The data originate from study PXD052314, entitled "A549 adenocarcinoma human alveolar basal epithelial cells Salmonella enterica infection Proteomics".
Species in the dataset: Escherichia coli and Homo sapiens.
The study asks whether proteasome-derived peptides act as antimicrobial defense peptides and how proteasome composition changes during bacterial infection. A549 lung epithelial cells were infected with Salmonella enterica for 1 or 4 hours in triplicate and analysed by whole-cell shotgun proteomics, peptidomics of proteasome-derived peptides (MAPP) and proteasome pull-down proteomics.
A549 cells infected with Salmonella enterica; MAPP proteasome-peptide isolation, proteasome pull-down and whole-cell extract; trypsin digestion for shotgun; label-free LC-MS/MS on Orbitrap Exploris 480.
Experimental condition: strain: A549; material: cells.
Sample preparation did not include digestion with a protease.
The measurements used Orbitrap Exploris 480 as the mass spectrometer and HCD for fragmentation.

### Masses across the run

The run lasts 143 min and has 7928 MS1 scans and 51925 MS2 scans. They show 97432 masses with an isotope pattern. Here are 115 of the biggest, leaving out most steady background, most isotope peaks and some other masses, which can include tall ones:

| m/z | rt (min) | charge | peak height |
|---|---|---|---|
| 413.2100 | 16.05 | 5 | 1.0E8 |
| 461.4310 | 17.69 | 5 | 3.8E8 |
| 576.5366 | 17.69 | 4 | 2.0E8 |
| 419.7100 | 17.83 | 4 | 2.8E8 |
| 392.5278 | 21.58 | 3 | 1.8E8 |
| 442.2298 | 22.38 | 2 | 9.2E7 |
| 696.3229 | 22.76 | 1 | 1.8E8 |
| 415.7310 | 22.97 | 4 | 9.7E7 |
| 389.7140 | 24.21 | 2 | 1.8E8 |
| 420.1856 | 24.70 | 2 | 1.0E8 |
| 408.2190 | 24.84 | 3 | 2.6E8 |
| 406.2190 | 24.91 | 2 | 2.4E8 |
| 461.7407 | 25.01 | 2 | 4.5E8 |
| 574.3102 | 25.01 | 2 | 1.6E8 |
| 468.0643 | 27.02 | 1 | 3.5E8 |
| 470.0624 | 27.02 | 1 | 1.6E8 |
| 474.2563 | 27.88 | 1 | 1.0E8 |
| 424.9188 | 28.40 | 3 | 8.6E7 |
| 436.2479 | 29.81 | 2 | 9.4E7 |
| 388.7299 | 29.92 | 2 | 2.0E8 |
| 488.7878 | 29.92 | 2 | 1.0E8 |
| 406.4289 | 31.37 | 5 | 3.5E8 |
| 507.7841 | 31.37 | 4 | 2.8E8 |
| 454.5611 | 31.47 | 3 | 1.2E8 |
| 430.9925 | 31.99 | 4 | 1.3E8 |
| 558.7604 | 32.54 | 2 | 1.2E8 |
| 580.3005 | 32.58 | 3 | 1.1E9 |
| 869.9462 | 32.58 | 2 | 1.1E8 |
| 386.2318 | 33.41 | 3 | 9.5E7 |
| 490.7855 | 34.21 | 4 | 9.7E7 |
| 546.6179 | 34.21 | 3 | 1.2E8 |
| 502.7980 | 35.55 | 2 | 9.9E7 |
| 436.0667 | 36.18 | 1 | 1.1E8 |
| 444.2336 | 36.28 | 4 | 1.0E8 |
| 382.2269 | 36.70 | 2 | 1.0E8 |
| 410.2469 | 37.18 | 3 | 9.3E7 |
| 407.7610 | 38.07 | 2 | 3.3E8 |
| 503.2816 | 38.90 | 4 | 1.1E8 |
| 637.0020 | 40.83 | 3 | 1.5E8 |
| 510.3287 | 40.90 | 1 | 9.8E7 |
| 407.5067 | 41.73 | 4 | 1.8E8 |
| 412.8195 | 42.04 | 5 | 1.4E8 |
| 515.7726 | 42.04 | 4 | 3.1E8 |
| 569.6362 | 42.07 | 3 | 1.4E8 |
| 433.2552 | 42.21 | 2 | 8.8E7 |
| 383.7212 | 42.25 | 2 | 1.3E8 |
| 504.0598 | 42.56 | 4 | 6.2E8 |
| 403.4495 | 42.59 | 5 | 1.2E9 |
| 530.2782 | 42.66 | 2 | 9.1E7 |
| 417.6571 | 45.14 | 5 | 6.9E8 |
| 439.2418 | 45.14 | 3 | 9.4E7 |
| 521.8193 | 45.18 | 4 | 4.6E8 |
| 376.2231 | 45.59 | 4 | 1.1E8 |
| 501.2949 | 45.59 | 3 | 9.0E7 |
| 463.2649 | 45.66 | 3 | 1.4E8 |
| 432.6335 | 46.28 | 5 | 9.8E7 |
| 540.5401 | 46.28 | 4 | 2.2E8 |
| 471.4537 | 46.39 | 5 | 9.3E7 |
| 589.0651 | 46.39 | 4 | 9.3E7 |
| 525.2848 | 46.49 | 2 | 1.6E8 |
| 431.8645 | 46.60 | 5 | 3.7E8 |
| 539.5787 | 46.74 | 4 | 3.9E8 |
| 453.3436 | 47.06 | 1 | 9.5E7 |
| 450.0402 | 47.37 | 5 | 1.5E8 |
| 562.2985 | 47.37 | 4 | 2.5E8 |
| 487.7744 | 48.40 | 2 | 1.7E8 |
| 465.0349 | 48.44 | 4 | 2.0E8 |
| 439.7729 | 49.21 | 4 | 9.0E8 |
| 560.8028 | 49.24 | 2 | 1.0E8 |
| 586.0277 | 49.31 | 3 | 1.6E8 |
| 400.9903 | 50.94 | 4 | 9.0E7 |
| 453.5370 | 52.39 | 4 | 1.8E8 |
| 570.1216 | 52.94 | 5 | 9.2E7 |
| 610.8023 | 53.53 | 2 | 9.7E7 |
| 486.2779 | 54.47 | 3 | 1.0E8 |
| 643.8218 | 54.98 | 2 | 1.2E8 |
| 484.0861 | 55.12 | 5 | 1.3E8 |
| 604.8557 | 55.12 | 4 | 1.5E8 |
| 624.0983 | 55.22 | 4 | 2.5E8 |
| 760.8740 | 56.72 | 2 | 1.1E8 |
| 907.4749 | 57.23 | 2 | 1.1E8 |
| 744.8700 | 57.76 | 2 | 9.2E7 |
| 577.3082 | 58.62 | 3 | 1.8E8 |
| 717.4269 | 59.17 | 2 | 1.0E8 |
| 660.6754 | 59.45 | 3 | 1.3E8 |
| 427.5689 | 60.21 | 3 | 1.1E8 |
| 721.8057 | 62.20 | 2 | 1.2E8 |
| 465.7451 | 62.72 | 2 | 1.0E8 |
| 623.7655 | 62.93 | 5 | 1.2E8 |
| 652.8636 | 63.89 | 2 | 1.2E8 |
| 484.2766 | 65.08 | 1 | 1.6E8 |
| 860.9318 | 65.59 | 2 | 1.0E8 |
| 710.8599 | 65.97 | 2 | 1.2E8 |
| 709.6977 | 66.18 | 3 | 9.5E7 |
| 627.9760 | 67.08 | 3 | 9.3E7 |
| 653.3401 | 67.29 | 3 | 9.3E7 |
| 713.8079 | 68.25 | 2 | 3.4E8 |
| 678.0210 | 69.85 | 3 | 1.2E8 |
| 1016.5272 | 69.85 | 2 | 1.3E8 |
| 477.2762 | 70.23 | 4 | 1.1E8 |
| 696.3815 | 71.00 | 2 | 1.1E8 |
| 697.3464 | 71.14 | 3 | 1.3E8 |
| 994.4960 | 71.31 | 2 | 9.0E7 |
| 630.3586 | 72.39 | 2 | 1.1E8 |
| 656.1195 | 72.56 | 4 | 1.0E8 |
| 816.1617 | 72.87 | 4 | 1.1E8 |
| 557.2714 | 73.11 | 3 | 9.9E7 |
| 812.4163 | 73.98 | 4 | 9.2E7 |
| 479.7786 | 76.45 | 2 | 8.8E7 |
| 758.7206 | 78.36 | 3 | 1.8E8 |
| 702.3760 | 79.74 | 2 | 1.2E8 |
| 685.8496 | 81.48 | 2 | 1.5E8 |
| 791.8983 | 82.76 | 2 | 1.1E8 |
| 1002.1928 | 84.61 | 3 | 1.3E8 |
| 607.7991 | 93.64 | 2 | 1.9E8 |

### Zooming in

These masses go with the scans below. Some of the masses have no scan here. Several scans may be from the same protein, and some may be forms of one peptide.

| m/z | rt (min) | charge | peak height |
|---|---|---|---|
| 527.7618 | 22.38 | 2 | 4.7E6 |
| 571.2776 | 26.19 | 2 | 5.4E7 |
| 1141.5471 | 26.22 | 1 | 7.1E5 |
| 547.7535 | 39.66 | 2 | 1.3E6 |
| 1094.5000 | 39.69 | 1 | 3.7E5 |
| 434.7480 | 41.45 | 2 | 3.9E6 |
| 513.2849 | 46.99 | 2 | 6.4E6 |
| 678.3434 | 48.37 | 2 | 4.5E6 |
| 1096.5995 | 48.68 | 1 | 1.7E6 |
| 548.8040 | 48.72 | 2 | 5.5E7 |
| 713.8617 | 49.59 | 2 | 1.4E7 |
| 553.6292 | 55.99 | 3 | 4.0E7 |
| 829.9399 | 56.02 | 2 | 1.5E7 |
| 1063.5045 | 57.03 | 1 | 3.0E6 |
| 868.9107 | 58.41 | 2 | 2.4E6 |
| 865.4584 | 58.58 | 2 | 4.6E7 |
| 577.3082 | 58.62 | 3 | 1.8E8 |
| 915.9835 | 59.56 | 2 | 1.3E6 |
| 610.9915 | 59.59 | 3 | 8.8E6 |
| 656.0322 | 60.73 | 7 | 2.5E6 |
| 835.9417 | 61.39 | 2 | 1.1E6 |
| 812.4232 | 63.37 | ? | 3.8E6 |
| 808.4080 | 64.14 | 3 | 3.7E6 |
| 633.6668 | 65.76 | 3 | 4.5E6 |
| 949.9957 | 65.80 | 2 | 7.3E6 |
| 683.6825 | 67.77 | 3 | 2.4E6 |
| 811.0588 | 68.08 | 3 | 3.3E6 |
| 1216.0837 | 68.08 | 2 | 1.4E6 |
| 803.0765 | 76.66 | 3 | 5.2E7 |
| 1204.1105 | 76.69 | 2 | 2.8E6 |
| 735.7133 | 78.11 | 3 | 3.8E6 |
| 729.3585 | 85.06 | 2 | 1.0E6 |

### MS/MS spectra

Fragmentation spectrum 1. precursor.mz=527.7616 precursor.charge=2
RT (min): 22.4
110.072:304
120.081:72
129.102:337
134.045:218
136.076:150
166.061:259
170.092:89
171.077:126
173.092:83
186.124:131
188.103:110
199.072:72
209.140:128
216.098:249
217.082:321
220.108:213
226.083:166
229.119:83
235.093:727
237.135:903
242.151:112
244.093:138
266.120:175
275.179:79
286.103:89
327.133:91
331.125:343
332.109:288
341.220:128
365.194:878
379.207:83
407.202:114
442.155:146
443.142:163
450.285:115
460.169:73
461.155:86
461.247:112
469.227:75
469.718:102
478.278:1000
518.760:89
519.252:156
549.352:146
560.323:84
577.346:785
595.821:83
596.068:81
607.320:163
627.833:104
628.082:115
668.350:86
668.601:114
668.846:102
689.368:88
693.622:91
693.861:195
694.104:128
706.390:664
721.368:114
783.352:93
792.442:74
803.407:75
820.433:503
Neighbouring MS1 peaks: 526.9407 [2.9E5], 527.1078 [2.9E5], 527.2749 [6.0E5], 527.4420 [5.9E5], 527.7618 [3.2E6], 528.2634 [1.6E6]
Sequences that fit:
* VHQLVENTD: 99%
Fragment ions: immonium H at 110.072, y1 at 134.045, internal NT-CO at 188.103, a2 at 209.140, internal NT at 216.098, y2-H2O at 217.082, internal EN-H2O at 226.083, internal VE at 229.119, y2 at 235.093, b2 at 237.135, internal QL at 242.151, internal EN at 244.093, y3-H2O at 331.125, y3-NH3 at 332.109, internal QLV at 341.220, b3 at 365.194, internal HQL at 379.207, a4 at 450.285, y4-H2O at 460.169, y4-NH3 at 461.155, b8²⁺ at 461.247, y8-H2O²⁺ at 469.227, y8-NH3²⁺ at 469.718, b4 at 478.278, prec-H2O²⁺ at 518.760, prec-NH3²⁺ at 519.252, a5 at 549.352, b5-NH3 at 560.323, b5 at 577.346, b6-NH3 at 689.368, b6 at 706.390, a7 at 792.442, b7-NH3 at 803.407, b7 at 820.433

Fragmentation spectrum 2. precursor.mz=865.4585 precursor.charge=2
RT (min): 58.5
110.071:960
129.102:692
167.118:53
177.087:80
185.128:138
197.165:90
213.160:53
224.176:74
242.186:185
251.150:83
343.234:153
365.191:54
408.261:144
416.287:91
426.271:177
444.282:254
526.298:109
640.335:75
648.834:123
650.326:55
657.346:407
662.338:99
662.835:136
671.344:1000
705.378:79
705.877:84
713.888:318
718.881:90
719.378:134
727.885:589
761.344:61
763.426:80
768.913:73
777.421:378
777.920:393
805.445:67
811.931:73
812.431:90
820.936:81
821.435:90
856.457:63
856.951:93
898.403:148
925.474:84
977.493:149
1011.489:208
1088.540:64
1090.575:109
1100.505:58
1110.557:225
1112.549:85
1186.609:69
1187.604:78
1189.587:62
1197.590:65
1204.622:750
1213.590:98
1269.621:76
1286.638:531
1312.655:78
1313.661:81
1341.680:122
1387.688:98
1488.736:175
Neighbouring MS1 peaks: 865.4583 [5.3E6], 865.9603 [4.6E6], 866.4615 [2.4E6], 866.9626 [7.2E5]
Sequences that fit:
* KLTTPTYGDLNHLVSA: 99%
Fragment ions: immonium H at 110.071, y2 at 177.087, internal LV at 213.160, b2-H2O at 224.176, b2 at 242.186, internal HL at 251.150, b3 at 343.234, internal LNH at 365.191, a4 at 416.287, b4-H2O at 426.271, b4 at 444.282, y5 at 526.298, y6 at 640.335, b12-H2O²⁺ at 662.338, b12-NH3²⁺ at 662.835, b12²⁺ at 671.344, b13-H2O²⁺ at 718.881, b13-NH3²⁺ at 719.378, b13²⁺ at 727.885, b14-NH3²⁺ at 768.913, b14²⁺ at 777.421, b14²⁺+i at 777.920, b7 at 805.445, b15-H2O²⁺ at 811.931, b15-H2O²⁺+i at 812.431, b15²⁺ at 820.936, b15²⁺+i at 821.435, prec-H2O²⁺ at 856.457, prec-NH3²⁺ at 856.951, y9 at 925.474, b9 at 977.493, y10 at 1088.540, b10 at 1090.575, b11-H2O at 1186.609, b11-NH3 at 1187.604, y11 at 1189.587, b11 at 1204.622, y12-NH3 at 1269.621, y12 at 1286.638, b12 at 1341.680, y13 at 1387.688, y14 at 1488.736

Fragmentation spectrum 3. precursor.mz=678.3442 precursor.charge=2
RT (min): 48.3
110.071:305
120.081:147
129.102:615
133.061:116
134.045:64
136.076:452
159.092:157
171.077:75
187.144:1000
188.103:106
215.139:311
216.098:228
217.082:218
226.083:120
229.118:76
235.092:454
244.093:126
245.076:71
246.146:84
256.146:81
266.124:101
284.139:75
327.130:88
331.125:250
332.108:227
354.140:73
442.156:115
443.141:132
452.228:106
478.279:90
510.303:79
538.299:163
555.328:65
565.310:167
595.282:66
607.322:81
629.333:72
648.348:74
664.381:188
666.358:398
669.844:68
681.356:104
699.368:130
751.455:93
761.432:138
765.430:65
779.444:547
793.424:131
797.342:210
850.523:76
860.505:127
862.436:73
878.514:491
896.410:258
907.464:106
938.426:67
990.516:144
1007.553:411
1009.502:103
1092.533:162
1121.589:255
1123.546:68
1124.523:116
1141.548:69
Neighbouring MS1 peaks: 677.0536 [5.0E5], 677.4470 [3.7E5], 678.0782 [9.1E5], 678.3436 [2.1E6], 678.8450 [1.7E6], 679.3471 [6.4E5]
Against scan 1, this peptide measures about 301.17 Da heavier. Shared peaks include that scan's y1 and y2. Shifted by that mass: scan 1's b2 to 538.299 (b5 here), b3 to 666.358 (b6 here), b4 to 779.444 (b7 here), b5 to 878.514 (b8 here), b6 to 1007.553 (b9 here).
Sequences that fit:
* TLSVHQLVENTD: 99%
Fragment ions: immonium H at 110.071, y1 at 134.045, a2 at 187.144, internal NT-CO at 188.103, b2 at 215.139, internal NT at 216.098, y2-H2O at 217.082, internal EN-H2O at 226.083, internal VE at 229.118, y2 at 235.092, internal EN at 244.093, internal HQ at 266.124, y3-H2O at 331.125, y3-NH3 at 332.108, internal SVHQ at 452.228, internal VHQL at 478.279, a5 at 510.303, b5 at 538.299, b6-H2O at 648.348, b6 at 666.358, b7-H2O at 761.432, b7 at 779.444, b8-H2O at 860.505, b8 at 878.514, y8-NH3 at 938.426, b9 at 1007.553, b10 at 1121.589, y10-H2O at 1123.546, y10-NH3 at 1124.523, y10 at 1141.548

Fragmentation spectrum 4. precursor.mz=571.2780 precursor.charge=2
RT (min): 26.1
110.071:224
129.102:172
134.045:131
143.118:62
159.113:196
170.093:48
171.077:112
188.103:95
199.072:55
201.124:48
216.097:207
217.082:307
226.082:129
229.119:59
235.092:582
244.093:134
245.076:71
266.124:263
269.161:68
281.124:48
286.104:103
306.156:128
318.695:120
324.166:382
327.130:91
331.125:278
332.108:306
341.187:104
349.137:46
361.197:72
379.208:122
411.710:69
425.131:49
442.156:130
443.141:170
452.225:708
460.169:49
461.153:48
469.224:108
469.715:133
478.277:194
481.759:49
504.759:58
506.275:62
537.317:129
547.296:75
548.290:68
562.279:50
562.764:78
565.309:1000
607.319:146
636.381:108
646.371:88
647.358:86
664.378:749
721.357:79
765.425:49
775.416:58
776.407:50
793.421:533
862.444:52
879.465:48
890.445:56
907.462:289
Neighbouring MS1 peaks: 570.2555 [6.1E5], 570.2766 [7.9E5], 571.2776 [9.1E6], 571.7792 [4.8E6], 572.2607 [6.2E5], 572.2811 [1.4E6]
Against scan 1, the neutral mass is about 87.03 Da heavier. Shared peaks include that scan's y1 and y2. Shifted by that mass: that scan's b2 to 324.166 (b3 here), b3 to 452.225 (b4 here), b4 to 565.309 (b5 here), b5 to 664.378 (b6 here), b6 to 793.421 (b7 here).
Sequences that fit:
* SVHQLVENTD: 99%
Fragment ions: immonium H at 110.071, y1 at 134.045, a2 at 159.113, internal NT-CO at 188.103, internal VE-CO at 201.124, internal NT at 216.097, y2-H2O at 217.082, internal EN-H2O at 226.082, internal VE at 229.119, y2 at 235.092, internal EN at 244.093, internal HQ at 266.124, b3-H2O at 306.156, b3 at 324.166, y3-H2O at 331.125, y3-NH3 at 332.108, y3 at 349.137, internal HQL at 379.208, b4 at 452.225, y4-H2O at 460.169, y4-NH3 at 461.153, y8-H2O²⁺ at 469.224, y8-NH3²⁺ at 469.715, internal VHQL at 478.277, b9²⁺ at 504.759, a5 at 537.317, b5-H2O at 547.296, prec-NH3²⁺ at 562.764, b5 at 565.309, a6 at 636.381, b6-H2O at 646.371, b6 at 664.378, a7 at 765.425, b7-H2O at 775.416, b7 at 793.421, a8 at 879.465, b8-NH3 at 890.445, b8 at 907.462

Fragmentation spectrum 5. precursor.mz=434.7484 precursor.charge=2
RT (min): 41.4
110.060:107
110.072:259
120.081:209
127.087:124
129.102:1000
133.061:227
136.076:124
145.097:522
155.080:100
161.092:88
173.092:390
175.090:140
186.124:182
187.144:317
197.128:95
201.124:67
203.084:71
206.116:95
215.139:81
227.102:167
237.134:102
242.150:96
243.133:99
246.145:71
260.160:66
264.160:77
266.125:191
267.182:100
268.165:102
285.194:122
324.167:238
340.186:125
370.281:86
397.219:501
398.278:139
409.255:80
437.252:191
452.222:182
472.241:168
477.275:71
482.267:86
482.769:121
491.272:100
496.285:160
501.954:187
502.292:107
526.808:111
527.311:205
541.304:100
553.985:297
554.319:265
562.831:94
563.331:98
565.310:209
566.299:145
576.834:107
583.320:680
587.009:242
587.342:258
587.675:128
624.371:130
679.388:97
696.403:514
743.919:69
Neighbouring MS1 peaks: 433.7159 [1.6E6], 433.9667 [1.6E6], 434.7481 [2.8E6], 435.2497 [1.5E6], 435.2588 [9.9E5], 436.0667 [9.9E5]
Sequences that fit:
* ATLSVHQL: 99%
Fragment ions: immonium H at 110.072, a2 at 145.097, b2-H2O at 155.080, b2 at 173.092, y2-H2O at 242.150, y2-NH3 at 243.133, y2 at 260.160, b3-H2O at 268.165, internal SVH at 324.167, y3 at 397.219, internal LSVH at 437.252, internal SVHQ at 452.222, y4 at 496.285, y5-H2O at 565.310, y5-NH3 at 566.299, y5 at 583.320, y6 at 696.403

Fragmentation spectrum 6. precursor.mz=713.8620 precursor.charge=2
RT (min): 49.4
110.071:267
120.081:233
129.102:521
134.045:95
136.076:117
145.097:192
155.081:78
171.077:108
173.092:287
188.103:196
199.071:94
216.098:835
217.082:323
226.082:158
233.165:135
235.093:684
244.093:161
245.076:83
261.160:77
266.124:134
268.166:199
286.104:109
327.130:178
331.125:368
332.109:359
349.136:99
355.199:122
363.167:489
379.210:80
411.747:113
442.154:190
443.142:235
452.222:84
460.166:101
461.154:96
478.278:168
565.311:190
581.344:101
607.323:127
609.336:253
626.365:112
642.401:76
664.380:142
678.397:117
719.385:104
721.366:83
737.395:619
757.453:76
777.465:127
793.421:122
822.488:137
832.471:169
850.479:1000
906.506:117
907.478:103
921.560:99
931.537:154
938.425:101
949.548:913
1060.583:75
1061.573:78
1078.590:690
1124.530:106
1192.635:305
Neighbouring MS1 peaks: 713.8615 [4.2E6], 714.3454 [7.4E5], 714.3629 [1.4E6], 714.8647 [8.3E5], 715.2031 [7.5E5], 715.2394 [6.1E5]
Against scan 3, the neutral mass is about 71.04 Da heavier. The peaks in common include that scan's y1 and y2. Shifted by that mass: scan 3's b5 to 609.336 (b6 here), b6 to 737.395 (b7 here), b7 to 850.479 (b8 here), b8 to 949.548 (b9 here), b9 to 1078.590 (b10 here).
Sequences that fit:
* ATLSVHQLVENTD: 99%
Fragment ions: immonium H at 110.071, y1 at 134.045, a2 at 145.097, b2-H2O at 155.081, b2 at 173.092, internal NT-CO at 188.103, internal NT at 216.098, y2-H2O at 217.082, internal EN-H2O at 226.082, y2 at 235.093, internal EN at 244.093, internal HQ at 266.124, b3-H2O at 268.166, y3-H2O at 331.125, y3-NH3 at 332.109, y3 at 349.136, b4-H2O at 355.199, internal HQL at 379.210, internal SVHQ at 452.222, y4-H2O at 460.166, y4-NH3 at 461.154, internal VHQL at 478.278, a6 at 581.344, b6 at 609.336, b7-H2O at 719.385, b7 at 737.395, a8 at 822.488, b8-H2O at 832.471, b8 at 850.479, b9-H2O at 931.537, y8-NH3 at 938.425, b9 at 949.548, b10-H2O at 1060.583, b10-NH3 at 1061.573, b10 at 1078.590, y10-NH3 at 1124.530, b11 at 1192.635

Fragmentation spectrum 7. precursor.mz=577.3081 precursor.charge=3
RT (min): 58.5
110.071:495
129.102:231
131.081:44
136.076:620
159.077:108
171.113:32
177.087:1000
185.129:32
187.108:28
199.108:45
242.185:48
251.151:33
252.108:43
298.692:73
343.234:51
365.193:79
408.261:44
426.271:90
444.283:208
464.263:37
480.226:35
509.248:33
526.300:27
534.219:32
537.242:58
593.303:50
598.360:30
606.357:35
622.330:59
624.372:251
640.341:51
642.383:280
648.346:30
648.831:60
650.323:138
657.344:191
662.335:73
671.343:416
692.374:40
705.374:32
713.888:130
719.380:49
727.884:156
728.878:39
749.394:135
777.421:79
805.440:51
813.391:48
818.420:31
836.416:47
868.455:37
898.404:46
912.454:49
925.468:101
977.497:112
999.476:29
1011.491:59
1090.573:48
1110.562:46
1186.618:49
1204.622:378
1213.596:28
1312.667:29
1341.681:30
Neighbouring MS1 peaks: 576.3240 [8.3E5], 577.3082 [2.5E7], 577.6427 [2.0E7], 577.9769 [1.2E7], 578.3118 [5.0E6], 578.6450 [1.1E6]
The same neutral mass as scan 2, in a different charge state and at about the same time. Shared peaks include scan 2's b12, b12²⁺, b13²⁺, b14²⁺, y2, y5, y6 and y9.
Sequences that fit:
* KLTTPTYGDLNHLVSA: 99%
Fragment ions: immonium H at 110.071, immonium Y at 136.076, y2-H2O at 159.077, internal TP-CO at 171.113, y2 at 177.087, internal VS at 187.108, internal TP at 199.108, b2 at 242.185, internal HL at 251.151, internal NH at 252.108, b3 at 343.234, internal LNH at 365.193, b4-H2O at 426.271, b4 at 444.283, internal NHLV at 464.263, y5 at 526.300, internal PTYGD at 534.219, y6-H2O at 622.330, b6-H2O at 624.372, y6 at 640.341, b6 at 642.383, b12-H2O²⁺ at 662.335, b12²⁺ at 671.343, b13-NH3²⁺ at 719.380, b13²⁺ at 727.884, b14²⁺ at 777.421, b7 at 805.440, y8 at 868.455, y9 at 925.468, b9 at 977.497, b10 at 1090.573, b11-H2O at 1186.618, b11 at 1204.622, b12 at 1341.681

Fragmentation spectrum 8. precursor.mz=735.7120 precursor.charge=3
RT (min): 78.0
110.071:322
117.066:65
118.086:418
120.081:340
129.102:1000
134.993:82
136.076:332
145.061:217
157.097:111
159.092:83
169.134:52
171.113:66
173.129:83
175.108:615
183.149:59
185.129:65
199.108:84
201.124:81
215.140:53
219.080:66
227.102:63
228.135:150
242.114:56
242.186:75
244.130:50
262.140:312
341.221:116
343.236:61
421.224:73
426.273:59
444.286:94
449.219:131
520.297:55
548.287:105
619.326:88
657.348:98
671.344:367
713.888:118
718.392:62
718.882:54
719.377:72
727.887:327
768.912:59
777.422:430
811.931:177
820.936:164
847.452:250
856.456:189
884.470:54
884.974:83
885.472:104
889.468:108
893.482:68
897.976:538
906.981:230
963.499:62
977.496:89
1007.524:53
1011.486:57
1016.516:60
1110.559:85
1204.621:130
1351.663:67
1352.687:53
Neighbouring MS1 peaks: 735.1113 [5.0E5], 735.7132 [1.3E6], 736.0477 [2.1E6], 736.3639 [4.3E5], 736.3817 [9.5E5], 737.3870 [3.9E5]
Compared with scan 7, the neutral mass is about 475.21 Da heavier. Shared peaks include scan 7's b2, b3, b4, b9, b11, b12²⁺, b13²⁺ and b14²⁺.
Sequences that fit:
* KLTTPTYGDLNHLVSATMSGV: 99%
Fragment ions: immonium H at 110.071, internal SG-CO at 117.066, y1 at 118.086, immonium Y at 136.076, internal SG at 145.061, y2-H2O at 157.097, internal TP-CO at 171.113, y2 at 175.108, internal TP at 199.108, internal LT at 215.140, internal MS at 219.080, internal LN at 228.135, b2 at 242.186, y3-H2O at 244.130, y3 at 262.140, b3 at 343.236, b4-H2O at 426.273, b4 at 444.286, b12²⁺ at 671.344, b13-H2O²⁺ at 718.882, b13-NH3²⁺ at 719.377, b13²⁺ at 727.887, b14-NH3²⁺ at 768.912, b14²⁺ at 777.422, b15-H2O²⁺ at 811.931, b15²⁺ at 820.936, b16-H2O²⁺ at 847.452, b16²⁺ at 856.456, b17-H2O²⁺ at 897.976, b17²⁺ at 906.981, b18-H2O²⁺ at 963.499, b9 at 977.496, b11 at 1204.621

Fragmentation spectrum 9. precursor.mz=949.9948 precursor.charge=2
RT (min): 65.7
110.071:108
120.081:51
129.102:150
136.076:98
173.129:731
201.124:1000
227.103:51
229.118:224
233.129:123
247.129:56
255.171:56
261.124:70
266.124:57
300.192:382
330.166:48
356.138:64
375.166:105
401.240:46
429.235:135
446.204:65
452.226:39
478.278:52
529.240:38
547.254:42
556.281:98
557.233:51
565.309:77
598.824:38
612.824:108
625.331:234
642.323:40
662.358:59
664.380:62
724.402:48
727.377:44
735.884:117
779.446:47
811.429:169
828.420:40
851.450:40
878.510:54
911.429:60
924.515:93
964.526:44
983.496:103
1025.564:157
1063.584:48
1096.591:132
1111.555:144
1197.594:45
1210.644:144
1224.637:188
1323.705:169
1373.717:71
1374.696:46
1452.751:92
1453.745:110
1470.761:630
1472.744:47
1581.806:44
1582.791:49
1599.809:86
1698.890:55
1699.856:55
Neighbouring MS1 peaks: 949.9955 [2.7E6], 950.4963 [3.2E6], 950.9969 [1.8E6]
Sequences that fit:
* TVVEPYNATLSVHQLVE: 99%
Fragment ions: immonium H at 110.071, immonium Y at 136.076, a2 at 173.129, b2 at 201.124, internal EP at 227.103, y2-H2O at 229.118, internal PY-CO at 233.129, y2 at 247.129, internal PY at 261.124, internal HQ at 266.124, b3 at 300.192, internal PYN at 375.166, a4 at 401.240, b4 at 429.235, internal PYNA at 446.204, internal SVHQ at 452.226, internal VHQL at 478.278, internal PYNAT at 547.254, y5 at 625.331, y6 at 724.402, y13-NH3²⁺ at 727.377, y13²⁺ at 735.884, y7 at 811.429, y8 at 924.515, y9 at 1025.564, y10 at 1096.591, y11 at 1210.644, y12 at 1373.717, y13-H2O at 1452.751, y13-NH3 at 1453.745, y13 at 1470.761, y14-H2O at 1581.806, y14-NH3 at 1582.791, y14 at 1599.809

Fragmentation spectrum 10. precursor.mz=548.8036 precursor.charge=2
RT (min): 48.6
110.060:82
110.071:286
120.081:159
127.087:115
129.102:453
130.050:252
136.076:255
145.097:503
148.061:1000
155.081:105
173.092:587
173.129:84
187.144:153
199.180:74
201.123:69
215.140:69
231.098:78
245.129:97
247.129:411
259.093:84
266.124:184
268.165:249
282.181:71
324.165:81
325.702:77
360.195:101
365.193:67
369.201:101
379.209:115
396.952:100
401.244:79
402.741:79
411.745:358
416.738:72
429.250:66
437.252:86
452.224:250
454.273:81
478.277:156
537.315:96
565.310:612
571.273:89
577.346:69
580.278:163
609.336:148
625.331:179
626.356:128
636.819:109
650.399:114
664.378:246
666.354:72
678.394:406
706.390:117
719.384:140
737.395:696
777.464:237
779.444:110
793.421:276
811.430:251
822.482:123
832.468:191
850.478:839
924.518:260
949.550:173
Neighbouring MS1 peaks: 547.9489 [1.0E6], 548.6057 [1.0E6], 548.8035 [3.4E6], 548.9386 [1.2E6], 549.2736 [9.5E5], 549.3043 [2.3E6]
Relative to scan 5, this peptide measures about 228.11 Da heavier. Shared peaks include that scan's b2. Shifted by that mass: scan 5's y3 to 625.331 (y5 here), y5 to 811.430 (y7 here), y6 to 924.518 (y8 here).
Sequences that fit:
* ATLSVHQLVE: 98%
Fragment ions: immonium H at 110.071, y1-H2O at 130.050, a2 at 145.097, y1 at 148.061, b2-H2O at 155.081, b2 at 173.092, internal LS-CO at 173.129, internal TL-CO at 187.144, internal LS at 201.123, internal TL at 215.140, y2 at 247.129, internal HQ at 266.124, b3-H2O at 268.165, internal SVH at 324.165, b7-H2O²⁺ at 360.195, internal VHQ at 365.193, b7²⁺ at 369.201, internal HQL at 379.209, b8-H2O²⁺ at 416.738, internal LSVH at 437.252, internal SVHQ at 452.224, internal VHQL at 478.277, b6 at 609.336, y5 at 625.331, y6-H2O at 706.390, b7-H2O at 719.384, b7 at 737.395, y7-H2O at 793.421, y7 at 811.430, a8 at 822.482, b8-H2O at 832.468, b8 at 850.478, y8 at 924.518, b9 at 949.550

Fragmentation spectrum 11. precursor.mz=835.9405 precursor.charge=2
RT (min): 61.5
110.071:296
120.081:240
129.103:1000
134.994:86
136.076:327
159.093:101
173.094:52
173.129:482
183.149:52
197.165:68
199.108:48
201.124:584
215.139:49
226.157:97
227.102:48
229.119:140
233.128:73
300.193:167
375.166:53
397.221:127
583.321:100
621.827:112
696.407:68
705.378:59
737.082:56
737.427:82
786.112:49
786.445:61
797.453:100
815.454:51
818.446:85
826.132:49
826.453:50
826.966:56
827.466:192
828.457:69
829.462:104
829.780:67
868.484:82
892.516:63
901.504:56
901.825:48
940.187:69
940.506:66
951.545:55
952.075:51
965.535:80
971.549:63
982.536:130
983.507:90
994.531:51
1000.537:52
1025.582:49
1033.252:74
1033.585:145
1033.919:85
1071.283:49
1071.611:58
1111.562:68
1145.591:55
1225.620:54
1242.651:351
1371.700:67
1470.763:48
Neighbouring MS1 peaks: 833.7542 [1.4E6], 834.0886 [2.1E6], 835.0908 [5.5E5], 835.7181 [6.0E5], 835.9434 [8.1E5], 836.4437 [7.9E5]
Relative to scan 9, this peptide measures about 228.11 Da lighter. The peaks in common include that scan's b2 and b3. Moved by the same mass: scan 9's y5 to 397.221 (y3 here), y7 to 583.321 (y5 here), y8 to 696.407 (y6 here), y9 to 797.453 (y7 here), y10 to 868.484 (y8 here).
Sequences that fit:
* TVVEPYNATLSVHQL: 99%
Fragment ions: immonium H at 110.071, immonium Y at 136.076, internal AT at 173.094, a2 at 173.129, internal EP-CO at 199.108, b2 at 201.124, internal TL at 215.139, internal EP at 227.102, internal VE at 229.119, b3 at 300.193, internal PYN at 375.166, y3 at 397.221, y5 at 583.321, y11²⁺ at 621.827, y6 at 696.407, y7 at 797.453, y8 at 868.484, y9 at 982.536, y10 at 1145.591, y11-NH3 at 1225.620, y11 at 1242.651, y12 at 1371.700, y13 at 1470.763

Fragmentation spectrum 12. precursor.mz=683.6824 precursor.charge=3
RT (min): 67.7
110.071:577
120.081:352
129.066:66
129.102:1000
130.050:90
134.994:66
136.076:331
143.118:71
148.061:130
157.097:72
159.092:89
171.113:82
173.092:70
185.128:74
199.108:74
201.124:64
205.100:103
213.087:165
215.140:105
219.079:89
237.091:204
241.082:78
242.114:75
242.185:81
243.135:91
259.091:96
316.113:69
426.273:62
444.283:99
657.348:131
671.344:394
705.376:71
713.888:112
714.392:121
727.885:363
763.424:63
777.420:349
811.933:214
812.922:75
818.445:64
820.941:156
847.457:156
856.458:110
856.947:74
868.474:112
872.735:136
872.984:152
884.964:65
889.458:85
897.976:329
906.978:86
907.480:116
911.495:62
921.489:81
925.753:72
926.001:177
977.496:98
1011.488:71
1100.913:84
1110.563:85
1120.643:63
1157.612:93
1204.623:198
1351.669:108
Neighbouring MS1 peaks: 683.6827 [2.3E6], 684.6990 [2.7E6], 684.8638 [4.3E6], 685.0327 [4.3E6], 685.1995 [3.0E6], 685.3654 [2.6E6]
Relative to scan 8, this peptide measures about 156.09 Da lighter. The peaks in common include scan 8's b9, b11, b12²⁺, b13²⁺, b14²⁺, b15²⁺, b16²⁺ and b17²⁺.
Sequences that fit:
* KLTTPTYGDLNHLVSATMS: 99%
Fragment ions: immonium H at 110.071, immonium Y at 136.076, internal TP-CO at 171.113, internal AT at 173.092, internal TP at 199.108, internal LT at 215.140, y2-H2O at 219.079, y2 at 237.091, b2 at 242.185, b4-H2O at 426.273, b4 at 444.283, b12²⁺ at 671.344, b13²⁺ at 727.885, b14²⁺ at 777.420, b15-H2O²⁺ at 811.933, b15²⁺ at 820.941, b16-H2O²⁺ at 847.457, b16²⁺ at 856.458, b17-H2O²⁺ at 897.976, b17²⁺ at 906.978, b17²⁺+i at 907.480, b9 at 977.496, b11 at 1204.623

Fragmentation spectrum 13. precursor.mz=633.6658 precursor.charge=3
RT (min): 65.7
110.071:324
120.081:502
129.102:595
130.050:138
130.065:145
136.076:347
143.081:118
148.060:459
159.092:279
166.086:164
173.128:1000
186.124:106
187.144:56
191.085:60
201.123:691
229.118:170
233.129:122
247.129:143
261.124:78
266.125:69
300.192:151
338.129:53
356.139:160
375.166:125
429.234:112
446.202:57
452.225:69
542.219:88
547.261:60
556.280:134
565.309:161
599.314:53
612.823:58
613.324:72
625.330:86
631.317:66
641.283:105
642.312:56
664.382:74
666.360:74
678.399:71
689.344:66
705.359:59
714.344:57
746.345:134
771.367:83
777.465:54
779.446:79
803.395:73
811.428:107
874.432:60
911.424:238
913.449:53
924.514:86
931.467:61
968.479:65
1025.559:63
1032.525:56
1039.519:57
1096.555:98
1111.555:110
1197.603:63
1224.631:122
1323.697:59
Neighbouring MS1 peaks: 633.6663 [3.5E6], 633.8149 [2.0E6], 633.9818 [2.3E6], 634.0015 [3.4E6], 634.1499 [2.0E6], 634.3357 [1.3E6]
Same neutral mass as scan 9, in a different charge state and at about the same time. Shared peaks include that scan's b2, b3, b4, y2, y5, y7, y8 and y9.
Sequences that fit:
* TVVEPYNATLSVHQLVE: 99%
Fragment ions: immonium H at 110.071, y1-H2O at 130.050, immonium Y at 136.076, y1 at 148.060, a2 at 173.128, b2 at 201.123, y2-H2O at 229.118, internal PY-CO at 233.129, y2 at 247.129, internal PY at 261.124, internal HQ at 266.125, b3 at 300.192, internal PYN at 375.166, b4 at 429.234, internal PYNA at 446.202, internal SVHQ at 452.225, y5 at 625.330, b6 at 689.344, b7 at 803.395, y7 at 811.428, b8 at 874.432, y8 at 924.514, y9 at 1025.559

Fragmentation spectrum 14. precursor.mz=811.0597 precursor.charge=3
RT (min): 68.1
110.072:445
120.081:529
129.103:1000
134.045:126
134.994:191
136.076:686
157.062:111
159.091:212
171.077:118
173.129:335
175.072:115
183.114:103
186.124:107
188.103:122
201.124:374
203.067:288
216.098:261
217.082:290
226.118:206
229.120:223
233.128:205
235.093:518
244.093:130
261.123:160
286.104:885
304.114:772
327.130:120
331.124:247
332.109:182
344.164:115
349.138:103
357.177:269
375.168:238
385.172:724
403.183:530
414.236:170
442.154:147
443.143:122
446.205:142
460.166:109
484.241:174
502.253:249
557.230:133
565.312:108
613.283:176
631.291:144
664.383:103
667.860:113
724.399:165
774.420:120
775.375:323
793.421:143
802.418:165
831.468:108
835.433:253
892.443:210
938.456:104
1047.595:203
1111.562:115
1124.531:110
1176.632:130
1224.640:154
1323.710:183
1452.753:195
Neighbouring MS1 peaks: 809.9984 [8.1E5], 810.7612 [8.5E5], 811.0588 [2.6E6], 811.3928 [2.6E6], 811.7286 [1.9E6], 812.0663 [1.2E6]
Against scan 6, this peptide measures about 1004.45 Da heavier. The peaks in common include that scan's y1, y2 and y3.
Sequences that fit:
* SDTVVEPYNATLSVHQLVENTD: 90%
Fragment ions: immonium H at 110.072, y1 at 134.045, immonium Y at 136.076, internal TV-CO at 173.129, a2 at 175.072, internal TV-H2O at 183.114, internal NT-CO at 188.103, internal TV at 201.124, b2 at 203.067, internal NT at 216.098, y2-H2O at 217.082, internal VE at 229.120, internal PY-CO at 233.128, y2 at 235.093, internal EN at 244.093, internal PY at 261.123, b3-H2O at 286.104, b3 at 304.114, y3-H2O at 331.124, y3-NH3 at 332.109, y3 at 349.138, internal PYN at 375.168, b4-H2O at 385.172, b4 at 403.183, internal PYNA at 446.205, y4-H2O at 460.166, b5-H2O at 484.241, b5 at 502.253, b6-H2O at 613.283, b6 at 631.291, y10-NH3 at 1124.531

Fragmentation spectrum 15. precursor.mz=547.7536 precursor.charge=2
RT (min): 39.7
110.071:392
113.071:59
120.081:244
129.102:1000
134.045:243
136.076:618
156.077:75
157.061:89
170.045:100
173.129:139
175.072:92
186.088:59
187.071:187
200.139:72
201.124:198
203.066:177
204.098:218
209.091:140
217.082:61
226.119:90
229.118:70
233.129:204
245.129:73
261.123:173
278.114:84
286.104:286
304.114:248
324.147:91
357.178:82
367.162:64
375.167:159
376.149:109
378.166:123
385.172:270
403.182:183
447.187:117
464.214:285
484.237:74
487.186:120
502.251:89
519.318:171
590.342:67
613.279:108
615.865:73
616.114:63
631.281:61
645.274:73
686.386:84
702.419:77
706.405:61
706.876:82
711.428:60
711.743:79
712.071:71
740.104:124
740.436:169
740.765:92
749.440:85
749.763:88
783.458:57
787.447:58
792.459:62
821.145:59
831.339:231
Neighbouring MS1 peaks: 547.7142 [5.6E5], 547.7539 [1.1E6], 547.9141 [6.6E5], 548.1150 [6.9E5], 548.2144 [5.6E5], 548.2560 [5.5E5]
Relative to scan 14, the neutral mass is about 1336.66 Da lighter. Shared peaks include that scan's b2, b3, b4 and b5.
Sequences that fit:
* SDTVVEPYNA: 99%
Fragment ions: immonium Y at 136.076, a2 at 175.072, y2-H2O at 186.088, y2-NH3 at 187.071, b2 at 203.066, y2 at 204.098, b3-H2O at 286.104, b3 at 304.114, y3 at 367.162, internal PYN at 375.167, b4-H2O at 385.172, b4 at 403.182, y4-NH3 at 447.187, y4 at 464.214, b5-H2O at 484.237, b5 at 502.251, b6-H2O at 613.279

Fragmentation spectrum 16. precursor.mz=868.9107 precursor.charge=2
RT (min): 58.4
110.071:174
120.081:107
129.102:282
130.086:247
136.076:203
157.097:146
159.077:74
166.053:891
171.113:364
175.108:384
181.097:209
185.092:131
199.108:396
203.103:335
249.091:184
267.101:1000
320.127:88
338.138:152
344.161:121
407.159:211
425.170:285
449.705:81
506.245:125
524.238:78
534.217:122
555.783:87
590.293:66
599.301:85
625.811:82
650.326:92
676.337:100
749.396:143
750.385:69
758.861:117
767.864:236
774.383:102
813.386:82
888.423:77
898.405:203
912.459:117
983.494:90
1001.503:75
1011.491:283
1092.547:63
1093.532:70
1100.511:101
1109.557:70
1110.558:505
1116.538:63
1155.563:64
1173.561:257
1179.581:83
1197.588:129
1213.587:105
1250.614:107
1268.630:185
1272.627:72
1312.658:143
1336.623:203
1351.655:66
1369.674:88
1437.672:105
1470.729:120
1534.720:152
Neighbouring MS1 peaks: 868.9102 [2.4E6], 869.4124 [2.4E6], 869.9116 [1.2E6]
Sequences that fit:
* TTPTYGDLNHLVSATM[+15.9949]: 99%
Fragment ions: immonium H at 110.071, immonium Y at 136.076, internal SA at 159.077, y1 at 166.053, internal TP-CO at 171.113, a2 at 175.108, internal TP-H2O at 181.097, b2-H2O at 185.092, internal TP at 199.108, b2 at 203.103, y2-H2O at 249.091, y2 at 267.101, y3-H2O at 320.127, y3 at 338.138, y4-H2O at 407.159, y4 at 425.170, y5 at 524.238, internal PTYGD at 534.217, y14-H2O²⁺ at 758.861, y14²⁺ at 767.864, y7 at 774.383, y8 at 888.423, y9-H2O at 983.494, y9 at 1001.503, b10 at 1100.511, y11-CH4SO at 1109.557, y10 at 1116.538, y11 at 1173.561, b11 at 1213.587, y12-CH4SO at 1272.627, b12 at 1312.658, y12 at 1336.623, y13 at 1437.672, b14 at 1470.729, y14 at 1534.720

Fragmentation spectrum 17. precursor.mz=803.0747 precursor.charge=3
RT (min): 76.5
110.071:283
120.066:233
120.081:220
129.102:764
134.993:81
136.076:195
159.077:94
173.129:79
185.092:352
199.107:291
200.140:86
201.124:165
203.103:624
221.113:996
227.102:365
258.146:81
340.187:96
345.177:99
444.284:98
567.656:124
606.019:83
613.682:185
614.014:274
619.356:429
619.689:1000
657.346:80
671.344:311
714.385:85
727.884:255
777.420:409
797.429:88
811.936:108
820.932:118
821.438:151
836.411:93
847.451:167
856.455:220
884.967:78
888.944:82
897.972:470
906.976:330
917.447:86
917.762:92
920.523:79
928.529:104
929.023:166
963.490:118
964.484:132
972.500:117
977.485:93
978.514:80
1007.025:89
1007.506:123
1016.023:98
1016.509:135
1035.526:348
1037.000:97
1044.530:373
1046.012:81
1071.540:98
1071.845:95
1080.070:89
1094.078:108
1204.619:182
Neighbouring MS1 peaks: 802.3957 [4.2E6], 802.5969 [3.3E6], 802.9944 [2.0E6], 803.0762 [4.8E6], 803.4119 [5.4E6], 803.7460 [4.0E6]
Against scan 8, this peptide measures about 202.09 Da heavier. Shared peaks include that scan's b9, b11, b12²⁺, b13²⁺, b14²⁺, b15²⁺, b16²⁺ and b17²⁺.
Sequences that fit:
* KLTTPTYGDLNHLVSATMSGVTT: 99%
Fragment ions: immonium H at 110.071, y1 at 120.066, immonium Y at 136.076, internal SA at 159.077, internal VT-CO at 173.129, internal TP at 199.107, internal VT at 201.124, y2-H2O at 203.103, y2 at 221.113, internal VSA at 258.146, internal SGVT at 345.177, b4 at 444.284, b12²⁺ at 671.344, b13²⁺ at 727.884, b14²⁺ at 777.420, b15-H2O²⁺ at 811.936, b15²⁺ at 820.932, b15²⁺+i at 821.438, b16-H2O²⁺ at 847.451, b16²⁺ at 856.455, b17-H2O²⁺ at 897.972, b17²⁺ at 906.976, b18-H2O²⁺ at 963.490, b18²⁺ at 972.500, b9 at 977.485, b19-NH3²⁺ at 1007.506, b19²⁺ at 1016.023, b20-H2O²⁺ at 1035.526, b20²⁺ at 1044.530, b11 at 1204.619

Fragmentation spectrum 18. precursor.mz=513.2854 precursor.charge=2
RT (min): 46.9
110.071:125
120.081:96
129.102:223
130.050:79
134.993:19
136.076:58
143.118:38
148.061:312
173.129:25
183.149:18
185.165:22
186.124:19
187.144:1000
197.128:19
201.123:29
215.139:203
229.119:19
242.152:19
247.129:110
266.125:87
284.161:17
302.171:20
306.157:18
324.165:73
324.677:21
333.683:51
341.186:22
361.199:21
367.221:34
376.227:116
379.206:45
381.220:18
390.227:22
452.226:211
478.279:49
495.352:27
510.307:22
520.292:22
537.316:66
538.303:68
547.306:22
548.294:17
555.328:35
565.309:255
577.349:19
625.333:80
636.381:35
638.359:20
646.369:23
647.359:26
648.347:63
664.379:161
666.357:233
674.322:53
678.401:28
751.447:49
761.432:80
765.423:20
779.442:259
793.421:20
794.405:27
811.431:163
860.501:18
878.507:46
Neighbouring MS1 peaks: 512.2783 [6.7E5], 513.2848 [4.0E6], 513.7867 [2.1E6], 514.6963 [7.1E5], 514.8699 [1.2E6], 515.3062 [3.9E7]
Against scan 10, this peptide measures about 71.04 Da lighter. Recurring here: that scan's y1, y2, y5 and y7. Moved by the same mass, divided by the ion's charge: that scan's b6 to 538.303 (b5 here), b7 to 666.357 (b6 here), b7²⁺ to 333.683 (b6²⁺ here), b8 to 779.442 (b7 here), b9 to 878.507 (b8 here).
Sequences that fit:
* TLSVHQLVE: 99%
Fragment ions: immonium H at 110.071, y1-H2O at 130.050, y1 at 148.061, internal LS-CO at 173.129, a2 at 187.144, b2-H2O at 197.128, internal LS at 201.123, b2 at 215.139, y2-H2O at 229.119, internal QL at 242.152, y2 at 247.129, internal HQ at 266.125, b3-H2O at 284.161, b3 at 302.171, internal SVH-H2O at 306.157, internal SVH at 324.165, b6-H2O²⁺ at 324.677, b6²⁺ at 333.683, internal HQL at 379.206, b7-H2O²⁺ at 381.220, b7²⁺ at 390.227, internal SVHQ at 452.226, internal VHQL at 478.279, a5 at 510.307, b5-H2O at 520.292, b5 at 538.303, y5 at 625.333, a6 at 638.359, b6-H2O at 648.347, b6 at 666.357, a7 at 751.447, b7-H2O at 761.432, b7 at 779.442, y7-H2O at 793.421, y7-NH3 at 794.405, y7 at 811.431, b8-H2O at 860.501, b8 at 878.507

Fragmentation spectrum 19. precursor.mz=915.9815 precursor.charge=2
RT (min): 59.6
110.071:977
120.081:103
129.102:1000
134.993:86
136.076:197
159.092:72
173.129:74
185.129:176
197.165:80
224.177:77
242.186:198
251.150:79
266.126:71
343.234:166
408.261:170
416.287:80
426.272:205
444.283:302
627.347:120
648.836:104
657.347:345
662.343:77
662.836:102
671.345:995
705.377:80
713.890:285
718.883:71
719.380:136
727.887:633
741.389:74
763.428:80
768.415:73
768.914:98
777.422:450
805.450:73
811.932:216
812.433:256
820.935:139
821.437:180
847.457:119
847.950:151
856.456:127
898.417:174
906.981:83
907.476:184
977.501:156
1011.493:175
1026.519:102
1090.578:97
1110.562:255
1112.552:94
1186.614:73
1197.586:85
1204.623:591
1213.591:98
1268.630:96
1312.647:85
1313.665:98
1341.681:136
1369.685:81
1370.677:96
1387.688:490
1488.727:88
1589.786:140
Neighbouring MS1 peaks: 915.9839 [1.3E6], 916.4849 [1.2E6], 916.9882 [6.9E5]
Compared with scan 7, the neutral mass is about 101.05 Da heavier. Recurring here: scan 7's b7, b9, b10, b11, b12, b12²⁺, b13²⁺ and b14²⁺. Shifted by that mass: that scan's y5 to 627.347 (y6 here), y6 to 741.389 (y7 here), y9 to 1026.519 (y10 here).
Sequences that fit:
* KLTTPTYGDLNHLVSAT: 99%
Fragment ions: immonium H at 110.071, immonium Y at 136.076, b2-H2O at 224.177, b2 at 242.186, internal HL at 251.150, b3 at 343.234, a4 at 416.287, b4-H2O at 426.272, b4 at 444.283, y6 at 627.347, b12-H2O²⁺ at 662.343, b12-NH3²⁺ at 662.836, b12²⁺ at 671.345, b13-H2O²⁺ at 718.883, b13-NH3²⁺ at 719.380, b13²⁺ at 727.887, y7 at 741.389, b14-H2O²⁺ at 768.415, b14-NH3²⁺ at 768.914, b14²⁺ at 777.422, b7 at 805.450, b15-H2O²⁺ at 811.932, b15-H2O²⁺+i at 812.433, b15²⁺ at 820.935, b15²⁺+i at 821.437, b16-H2O²⁺ at 847.457, b16-NH3²⁺ at 847.950, b16²⁺ at 856.456, prec-H2O²⁺ at 906.981, prec-NH3²⁺ at 907.476, b9 at 977.501, y10 at 1026.519, b10 at 1090.578, b11-H2O at 1186.614, b11 at 1204.623, b12 at 1341.681, y13-H2O at 1369.685, y13-H2O+i at 1370.677, y13 at 1387.688, y14 at 1488.727, y15 at 1589.786

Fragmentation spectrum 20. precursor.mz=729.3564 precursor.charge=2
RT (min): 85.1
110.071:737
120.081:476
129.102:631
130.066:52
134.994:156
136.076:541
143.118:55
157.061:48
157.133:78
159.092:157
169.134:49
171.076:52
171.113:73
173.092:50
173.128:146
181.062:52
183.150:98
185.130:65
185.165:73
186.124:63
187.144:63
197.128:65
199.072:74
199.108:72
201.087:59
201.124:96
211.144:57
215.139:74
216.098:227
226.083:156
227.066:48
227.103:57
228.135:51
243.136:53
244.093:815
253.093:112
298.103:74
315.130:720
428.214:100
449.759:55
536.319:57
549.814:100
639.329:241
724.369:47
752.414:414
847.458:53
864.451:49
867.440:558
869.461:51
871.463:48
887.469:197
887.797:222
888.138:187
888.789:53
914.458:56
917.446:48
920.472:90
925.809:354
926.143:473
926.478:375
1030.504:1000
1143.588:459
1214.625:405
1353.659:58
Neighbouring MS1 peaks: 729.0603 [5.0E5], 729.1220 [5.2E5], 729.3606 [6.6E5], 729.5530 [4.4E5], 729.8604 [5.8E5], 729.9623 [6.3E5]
Sequences that fit:
* NEALYDICFRTL: 99%
Fragment ions: immonium F at 120.081, immonium Y at 136.076, internal AL-CO at 157.133, internal EA-CO at 173.092, internal AL at 185.130, internal EA at 201.087, y2-H2O at 215.139, a2 at 216.098, b2-H2O at 226.083, b2-NH3 at 227.066, b2 at 244.093, b3-NH3 at 298.103, b3 at 315.130, b4 at 428.214, y4 at 536.319, y5 at 639.329, y6 at 752.414, y7 at 867.440, y8 at 1030.504, y9 at 1143.588, y10 at 1214.625

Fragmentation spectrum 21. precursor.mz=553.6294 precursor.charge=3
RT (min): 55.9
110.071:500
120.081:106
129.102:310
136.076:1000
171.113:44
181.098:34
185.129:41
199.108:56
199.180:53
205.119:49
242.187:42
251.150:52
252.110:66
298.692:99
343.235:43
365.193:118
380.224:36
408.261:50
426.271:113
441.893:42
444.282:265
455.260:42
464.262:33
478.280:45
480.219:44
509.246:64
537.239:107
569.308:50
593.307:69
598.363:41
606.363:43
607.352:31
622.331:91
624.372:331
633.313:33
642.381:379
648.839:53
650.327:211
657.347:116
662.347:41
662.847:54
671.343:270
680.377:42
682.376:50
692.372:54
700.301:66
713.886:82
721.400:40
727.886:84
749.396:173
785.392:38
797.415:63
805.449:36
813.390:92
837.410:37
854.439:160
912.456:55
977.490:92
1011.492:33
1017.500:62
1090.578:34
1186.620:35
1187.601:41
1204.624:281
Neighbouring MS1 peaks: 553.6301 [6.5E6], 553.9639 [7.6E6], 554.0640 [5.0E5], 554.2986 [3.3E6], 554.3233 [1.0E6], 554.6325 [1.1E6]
Relative to scan 2, this peptide measures about 71.04 Da lighter. The peaks in common include that scan's b3, b4, b7, b9, b10, b11, b12²⁺ and b13²⁺. Shifted by that mass: scan 2's y5 to 455.260 (y4 here), y6 to 569.308 (y5 here), y9 to 854.439 (y8 here), y10 to 1017.500 (y9 here).
Sequences that fit:
* KLTTPTYGDLNHLVS: 99%
Fragment ions: immonium H at 110.071, immonium Y at 136.076, internal TP-CO at 171.113, internal TP-H2O at 181.098, internal TP at 199.108, y2 at 205.119, b2 at 242.187, internal HL at 251.150, internal NH at 252.110, b3 at 343.235, internal LNH at 365.193, b4-H2O at 426.271, b4 at 444.282, y4 at 455.260, internal NHLV at 464.262, internal LNHL at 478.280, internal DLNH at 480.219, y5 at 569.308, b6-H2O at 624.372, b6 at 642.381, b12-H2O²⁺ at 662.347, b12-H2O²⁺+i at 662.847, b12²⁺ at 671.343, b13²⁺ at 727.886, y7 at 797.415, b7 at 805.449, y8-NH3 at 837.410, y8 at 854.439, b9 at 977.490, y9 at 1017.500, b10 at 1090.578, b11-H2O at 1186.620, b11-NH3 at 1187.601, b11 at 1204.624

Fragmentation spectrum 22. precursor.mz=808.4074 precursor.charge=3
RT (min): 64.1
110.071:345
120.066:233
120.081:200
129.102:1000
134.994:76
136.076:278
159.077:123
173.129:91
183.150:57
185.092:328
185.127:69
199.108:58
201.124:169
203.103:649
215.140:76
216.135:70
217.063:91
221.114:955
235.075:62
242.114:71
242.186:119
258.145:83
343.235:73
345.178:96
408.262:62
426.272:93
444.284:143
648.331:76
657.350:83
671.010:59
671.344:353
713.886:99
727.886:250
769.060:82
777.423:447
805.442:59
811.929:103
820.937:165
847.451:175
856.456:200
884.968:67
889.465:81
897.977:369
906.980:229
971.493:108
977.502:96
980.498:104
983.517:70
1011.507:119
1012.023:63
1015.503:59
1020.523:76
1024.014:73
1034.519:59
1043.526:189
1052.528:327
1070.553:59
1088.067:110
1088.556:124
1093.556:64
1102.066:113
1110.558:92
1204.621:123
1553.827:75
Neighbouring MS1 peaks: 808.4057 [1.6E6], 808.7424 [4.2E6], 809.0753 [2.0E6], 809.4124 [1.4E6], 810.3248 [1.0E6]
Relative to scan 17, the neutral mass is about 16.00 Da heavier. Shared peaks include scan 17's b12²⁺, b13²⁺, b14²⁺, b15²⁺, b16²⁺, b17²⁺, y1 and y2. Moved by the same mass, divided by the ion's charge: scan 17's b18²⁺ to 980.498, b19²⁺ to 1024.014, b20²⁺ to 1052.528.
Sequences that fit:
* KLTTPTYGDLNHLVSATM[+15.9949]SGVTT: 99%
Fragment ions: immonium H at 110.071, y1 at 120.066, immonium Y at 136.076, internal SA at 159.077, internal VT-CO at 173.129, internal TP at 199.108, internal VT at 201.124, y2-H2O at 203.103, internal LT at 215.140, internal M[+15.9949]S-H2O at 217.063, y2 at 221.114, internal M[+15.9949]S at 235.075, b2 at 242.186, internal VSA at 258.145, b3 at 343.235, internal SGVT at 345.178, b4-H2O at 426.272, b4 at 444.284, b12²⁺ at 671.344, b13²⁺ at 727.886, b14²⁺ at 777.423, b7 at 805.442, b15-H2O²⁺ at 811.929, b15²⁺ at 820.937, b16-H2O²⁺ at 847.451, b16²⁺ at 856.456, b17-H2O²⁺ at 897.977, b17²⁺ at 906.980, b18-H2O²⁺ at 971.493, b9 at 977.502, b18²⁺ at 980.498, b19-NH3²⁺ at 1015.503, b19²⁺ at 1024.014, b20-H2O²⁺ at 1043.526, b20²⁺ at 1052.528, b21-NH3²⁺ at 1093.556, b21²⁺ at 1102.066, b11 at 1204.621, b14 at 1553.827

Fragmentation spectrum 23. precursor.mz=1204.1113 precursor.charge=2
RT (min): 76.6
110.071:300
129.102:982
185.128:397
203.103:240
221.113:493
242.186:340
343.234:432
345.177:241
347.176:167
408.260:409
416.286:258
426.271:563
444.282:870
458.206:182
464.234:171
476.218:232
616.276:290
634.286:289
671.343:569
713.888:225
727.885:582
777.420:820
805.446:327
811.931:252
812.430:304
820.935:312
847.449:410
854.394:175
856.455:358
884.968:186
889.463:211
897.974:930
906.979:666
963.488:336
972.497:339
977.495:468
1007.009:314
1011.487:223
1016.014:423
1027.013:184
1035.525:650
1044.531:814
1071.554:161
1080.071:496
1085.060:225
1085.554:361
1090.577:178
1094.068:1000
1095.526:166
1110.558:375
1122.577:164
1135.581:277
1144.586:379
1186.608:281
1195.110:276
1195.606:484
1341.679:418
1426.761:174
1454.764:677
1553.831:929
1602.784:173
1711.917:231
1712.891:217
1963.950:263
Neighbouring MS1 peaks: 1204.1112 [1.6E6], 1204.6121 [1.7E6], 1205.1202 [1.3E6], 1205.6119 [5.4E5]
The same neutral mass as scan 17, in a different charge state and at about the same time. Shared peaks include that scan's b14²⁺, b15²⁺, b16²⁺, b17²⁺, b18²⁺, b19²⁺, b20²⁺ and y2.
Sequences that fit:
* KLTTPTYGDLNHLVSATMSGVTT: 99%
Fragment ions: immonium H at 110.071, y2-H2O at 203.103, y2 at 221.113, b2 at 242.186, b3 at 343.234, internal SGVT at 345.177, a4 at 416.286, b4-H2O at 426.271, b4 at 444.282, y5 at 464.234, b12²⁺ at 671.343, b13²⁺ at 727.885, b14²⁺ at 777.420, b7 at 805.446, b15-H2O²⁺ at 811.931, b15-NH3²⁺ at 812.430, b15²⁺ at 820.935, b16-H2O²⁺ at 847.449, y9 at 854.394, b16²⁺ at 856.455, b17-H2O²⁺ at 897.974, b17²⁺ at 906.979, b18-H2O²⁺ at 963.488, b18²⁺ at 972.497, b9 at 977.495, b19-H2O²⁺ at 1007.009, b19²⁺ at 1016.014, b20-H2O²⁺ at 1035.525, b20²⁺ at 1044.531, b21-H2O²⁺ at 1085.060, b21-NH3²⁺ at 1085.554, b10 at 1090.577, b21²⁺ at 1094.068, b22-H2O²⁺ at 1135.581, b22²⁺ at 1144.586, b11-H2O at 1186.608, prec-H2O²⁺ at 1195.110, prec-NH3²⁺ at 1195.606, b12 at 1341.679, a13 at 1426.761, b13 at 1454.764, b14 at 1553.831, y16 at 1602.784, b16 at 1711.917, y19 at 1963.950

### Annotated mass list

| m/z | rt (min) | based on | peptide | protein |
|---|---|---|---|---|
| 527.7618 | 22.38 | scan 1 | VHQLVENTD | TUBB (or a close relative) |
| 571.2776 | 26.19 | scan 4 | SVHQLVENTD | TUBB (or a close relative) |
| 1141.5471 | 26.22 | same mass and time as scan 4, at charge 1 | SVHQLVENTD | TUBB (or a close relative) |
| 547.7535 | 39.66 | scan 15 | SDTVVEPYNA | TUBB (or a close relative) |
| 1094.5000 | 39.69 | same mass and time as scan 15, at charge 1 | SDTVVEPYNA | TUBB (or a close relative) |
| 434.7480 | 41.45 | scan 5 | ATLSVHQL | TUBB (or a close relative) |
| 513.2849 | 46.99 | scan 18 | TLSVHQLVE | TUBB (or a close relative) |
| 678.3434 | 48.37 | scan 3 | TLSVHQLVENTD | TUBB (or a close relative) |
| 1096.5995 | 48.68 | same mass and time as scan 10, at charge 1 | ATLSVHQLVE | TUBB (or a close relative) |
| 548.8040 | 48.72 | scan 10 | ATLSVHQLVE | TUBB (or a close relative) |
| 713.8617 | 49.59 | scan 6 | ATLSVHQLVENTD | TUBB (or a close relative) |
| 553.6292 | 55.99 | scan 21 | KLTTPTYGDLNHLVS | TUBB (or a close relative) |
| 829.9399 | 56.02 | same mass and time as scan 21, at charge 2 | KLTTPTYGDLNHLVS | TUBB (or a close relative) |
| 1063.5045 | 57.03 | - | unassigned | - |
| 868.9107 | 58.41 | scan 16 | TTPTYGDLNHLVSATM[+15.9949] | TUBB (or a close relative) |
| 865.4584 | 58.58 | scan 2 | KLTTPTYGDLNHLVSA | TUBB (or a close relative) |
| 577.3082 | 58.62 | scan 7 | KLTTPTYGDLNHLVSA | TUBB (or a close relative) |
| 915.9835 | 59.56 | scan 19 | KLTTPTYGDLNHLVSAT | TUBB (or a close relative) |
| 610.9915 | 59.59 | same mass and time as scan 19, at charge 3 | KLTTPTYGDLNHLVSAT | TUBB (or a close relative) |
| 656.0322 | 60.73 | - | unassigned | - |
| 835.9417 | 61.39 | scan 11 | TVVEPYNATLSVHQL | TUBB (or a close relative) |
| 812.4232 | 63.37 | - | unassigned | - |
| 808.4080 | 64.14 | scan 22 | KLTTPTYGDLNHLVSATM[+15.9949]SGVTT | TUBB (or a close relative) |
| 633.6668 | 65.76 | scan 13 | TVVEPYNATLSVHQLVE | TUBB (or a close relative) |
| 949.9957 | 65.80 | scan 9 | TVVEPYNATLSVHQLVE | TUBB (or a close relative) |
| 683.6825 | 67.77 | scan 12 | KLTTPTYGDLNHLVSATMS | TUBB (or a close relative) |
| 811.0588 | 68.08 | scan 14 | SDTVVEPYNATLSVHQLVENTD | TUBB (or a close relative) |
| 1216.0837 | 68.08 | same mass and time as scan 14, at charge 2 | SDTVVEPYNATLSVHQLVENTD | TUBB (or a close relative) |
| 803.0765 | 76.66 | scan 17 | KLTTPTYGDLNHLVSATMSGVTT | TUBB (or a close relative) |
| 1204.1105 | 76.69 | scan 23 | KLTTPTYGDLNHLVSATMSGVTT | TUBB (or a close relative) |
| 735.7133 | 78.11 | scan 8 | KLTTPTYGDLNHLVSATMSGV | TUBB (or a close relative) |
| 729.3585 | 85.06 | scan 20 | NEALYDICFRTL | TUBB (or a close relative) |

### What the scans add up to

- Scans 1, 2, 3, 4, 5, 6, 7, 8, 9, 10, 11, 12, 13, 14, 15, 16, 17, 18, 19, 20, 21, 22 and 23: 19 peptides of Tubulin beta chain (TUBB, P07437). These scans cover residues 176-197 and 204-238 of its 444 residues. Each could also come from a close relative.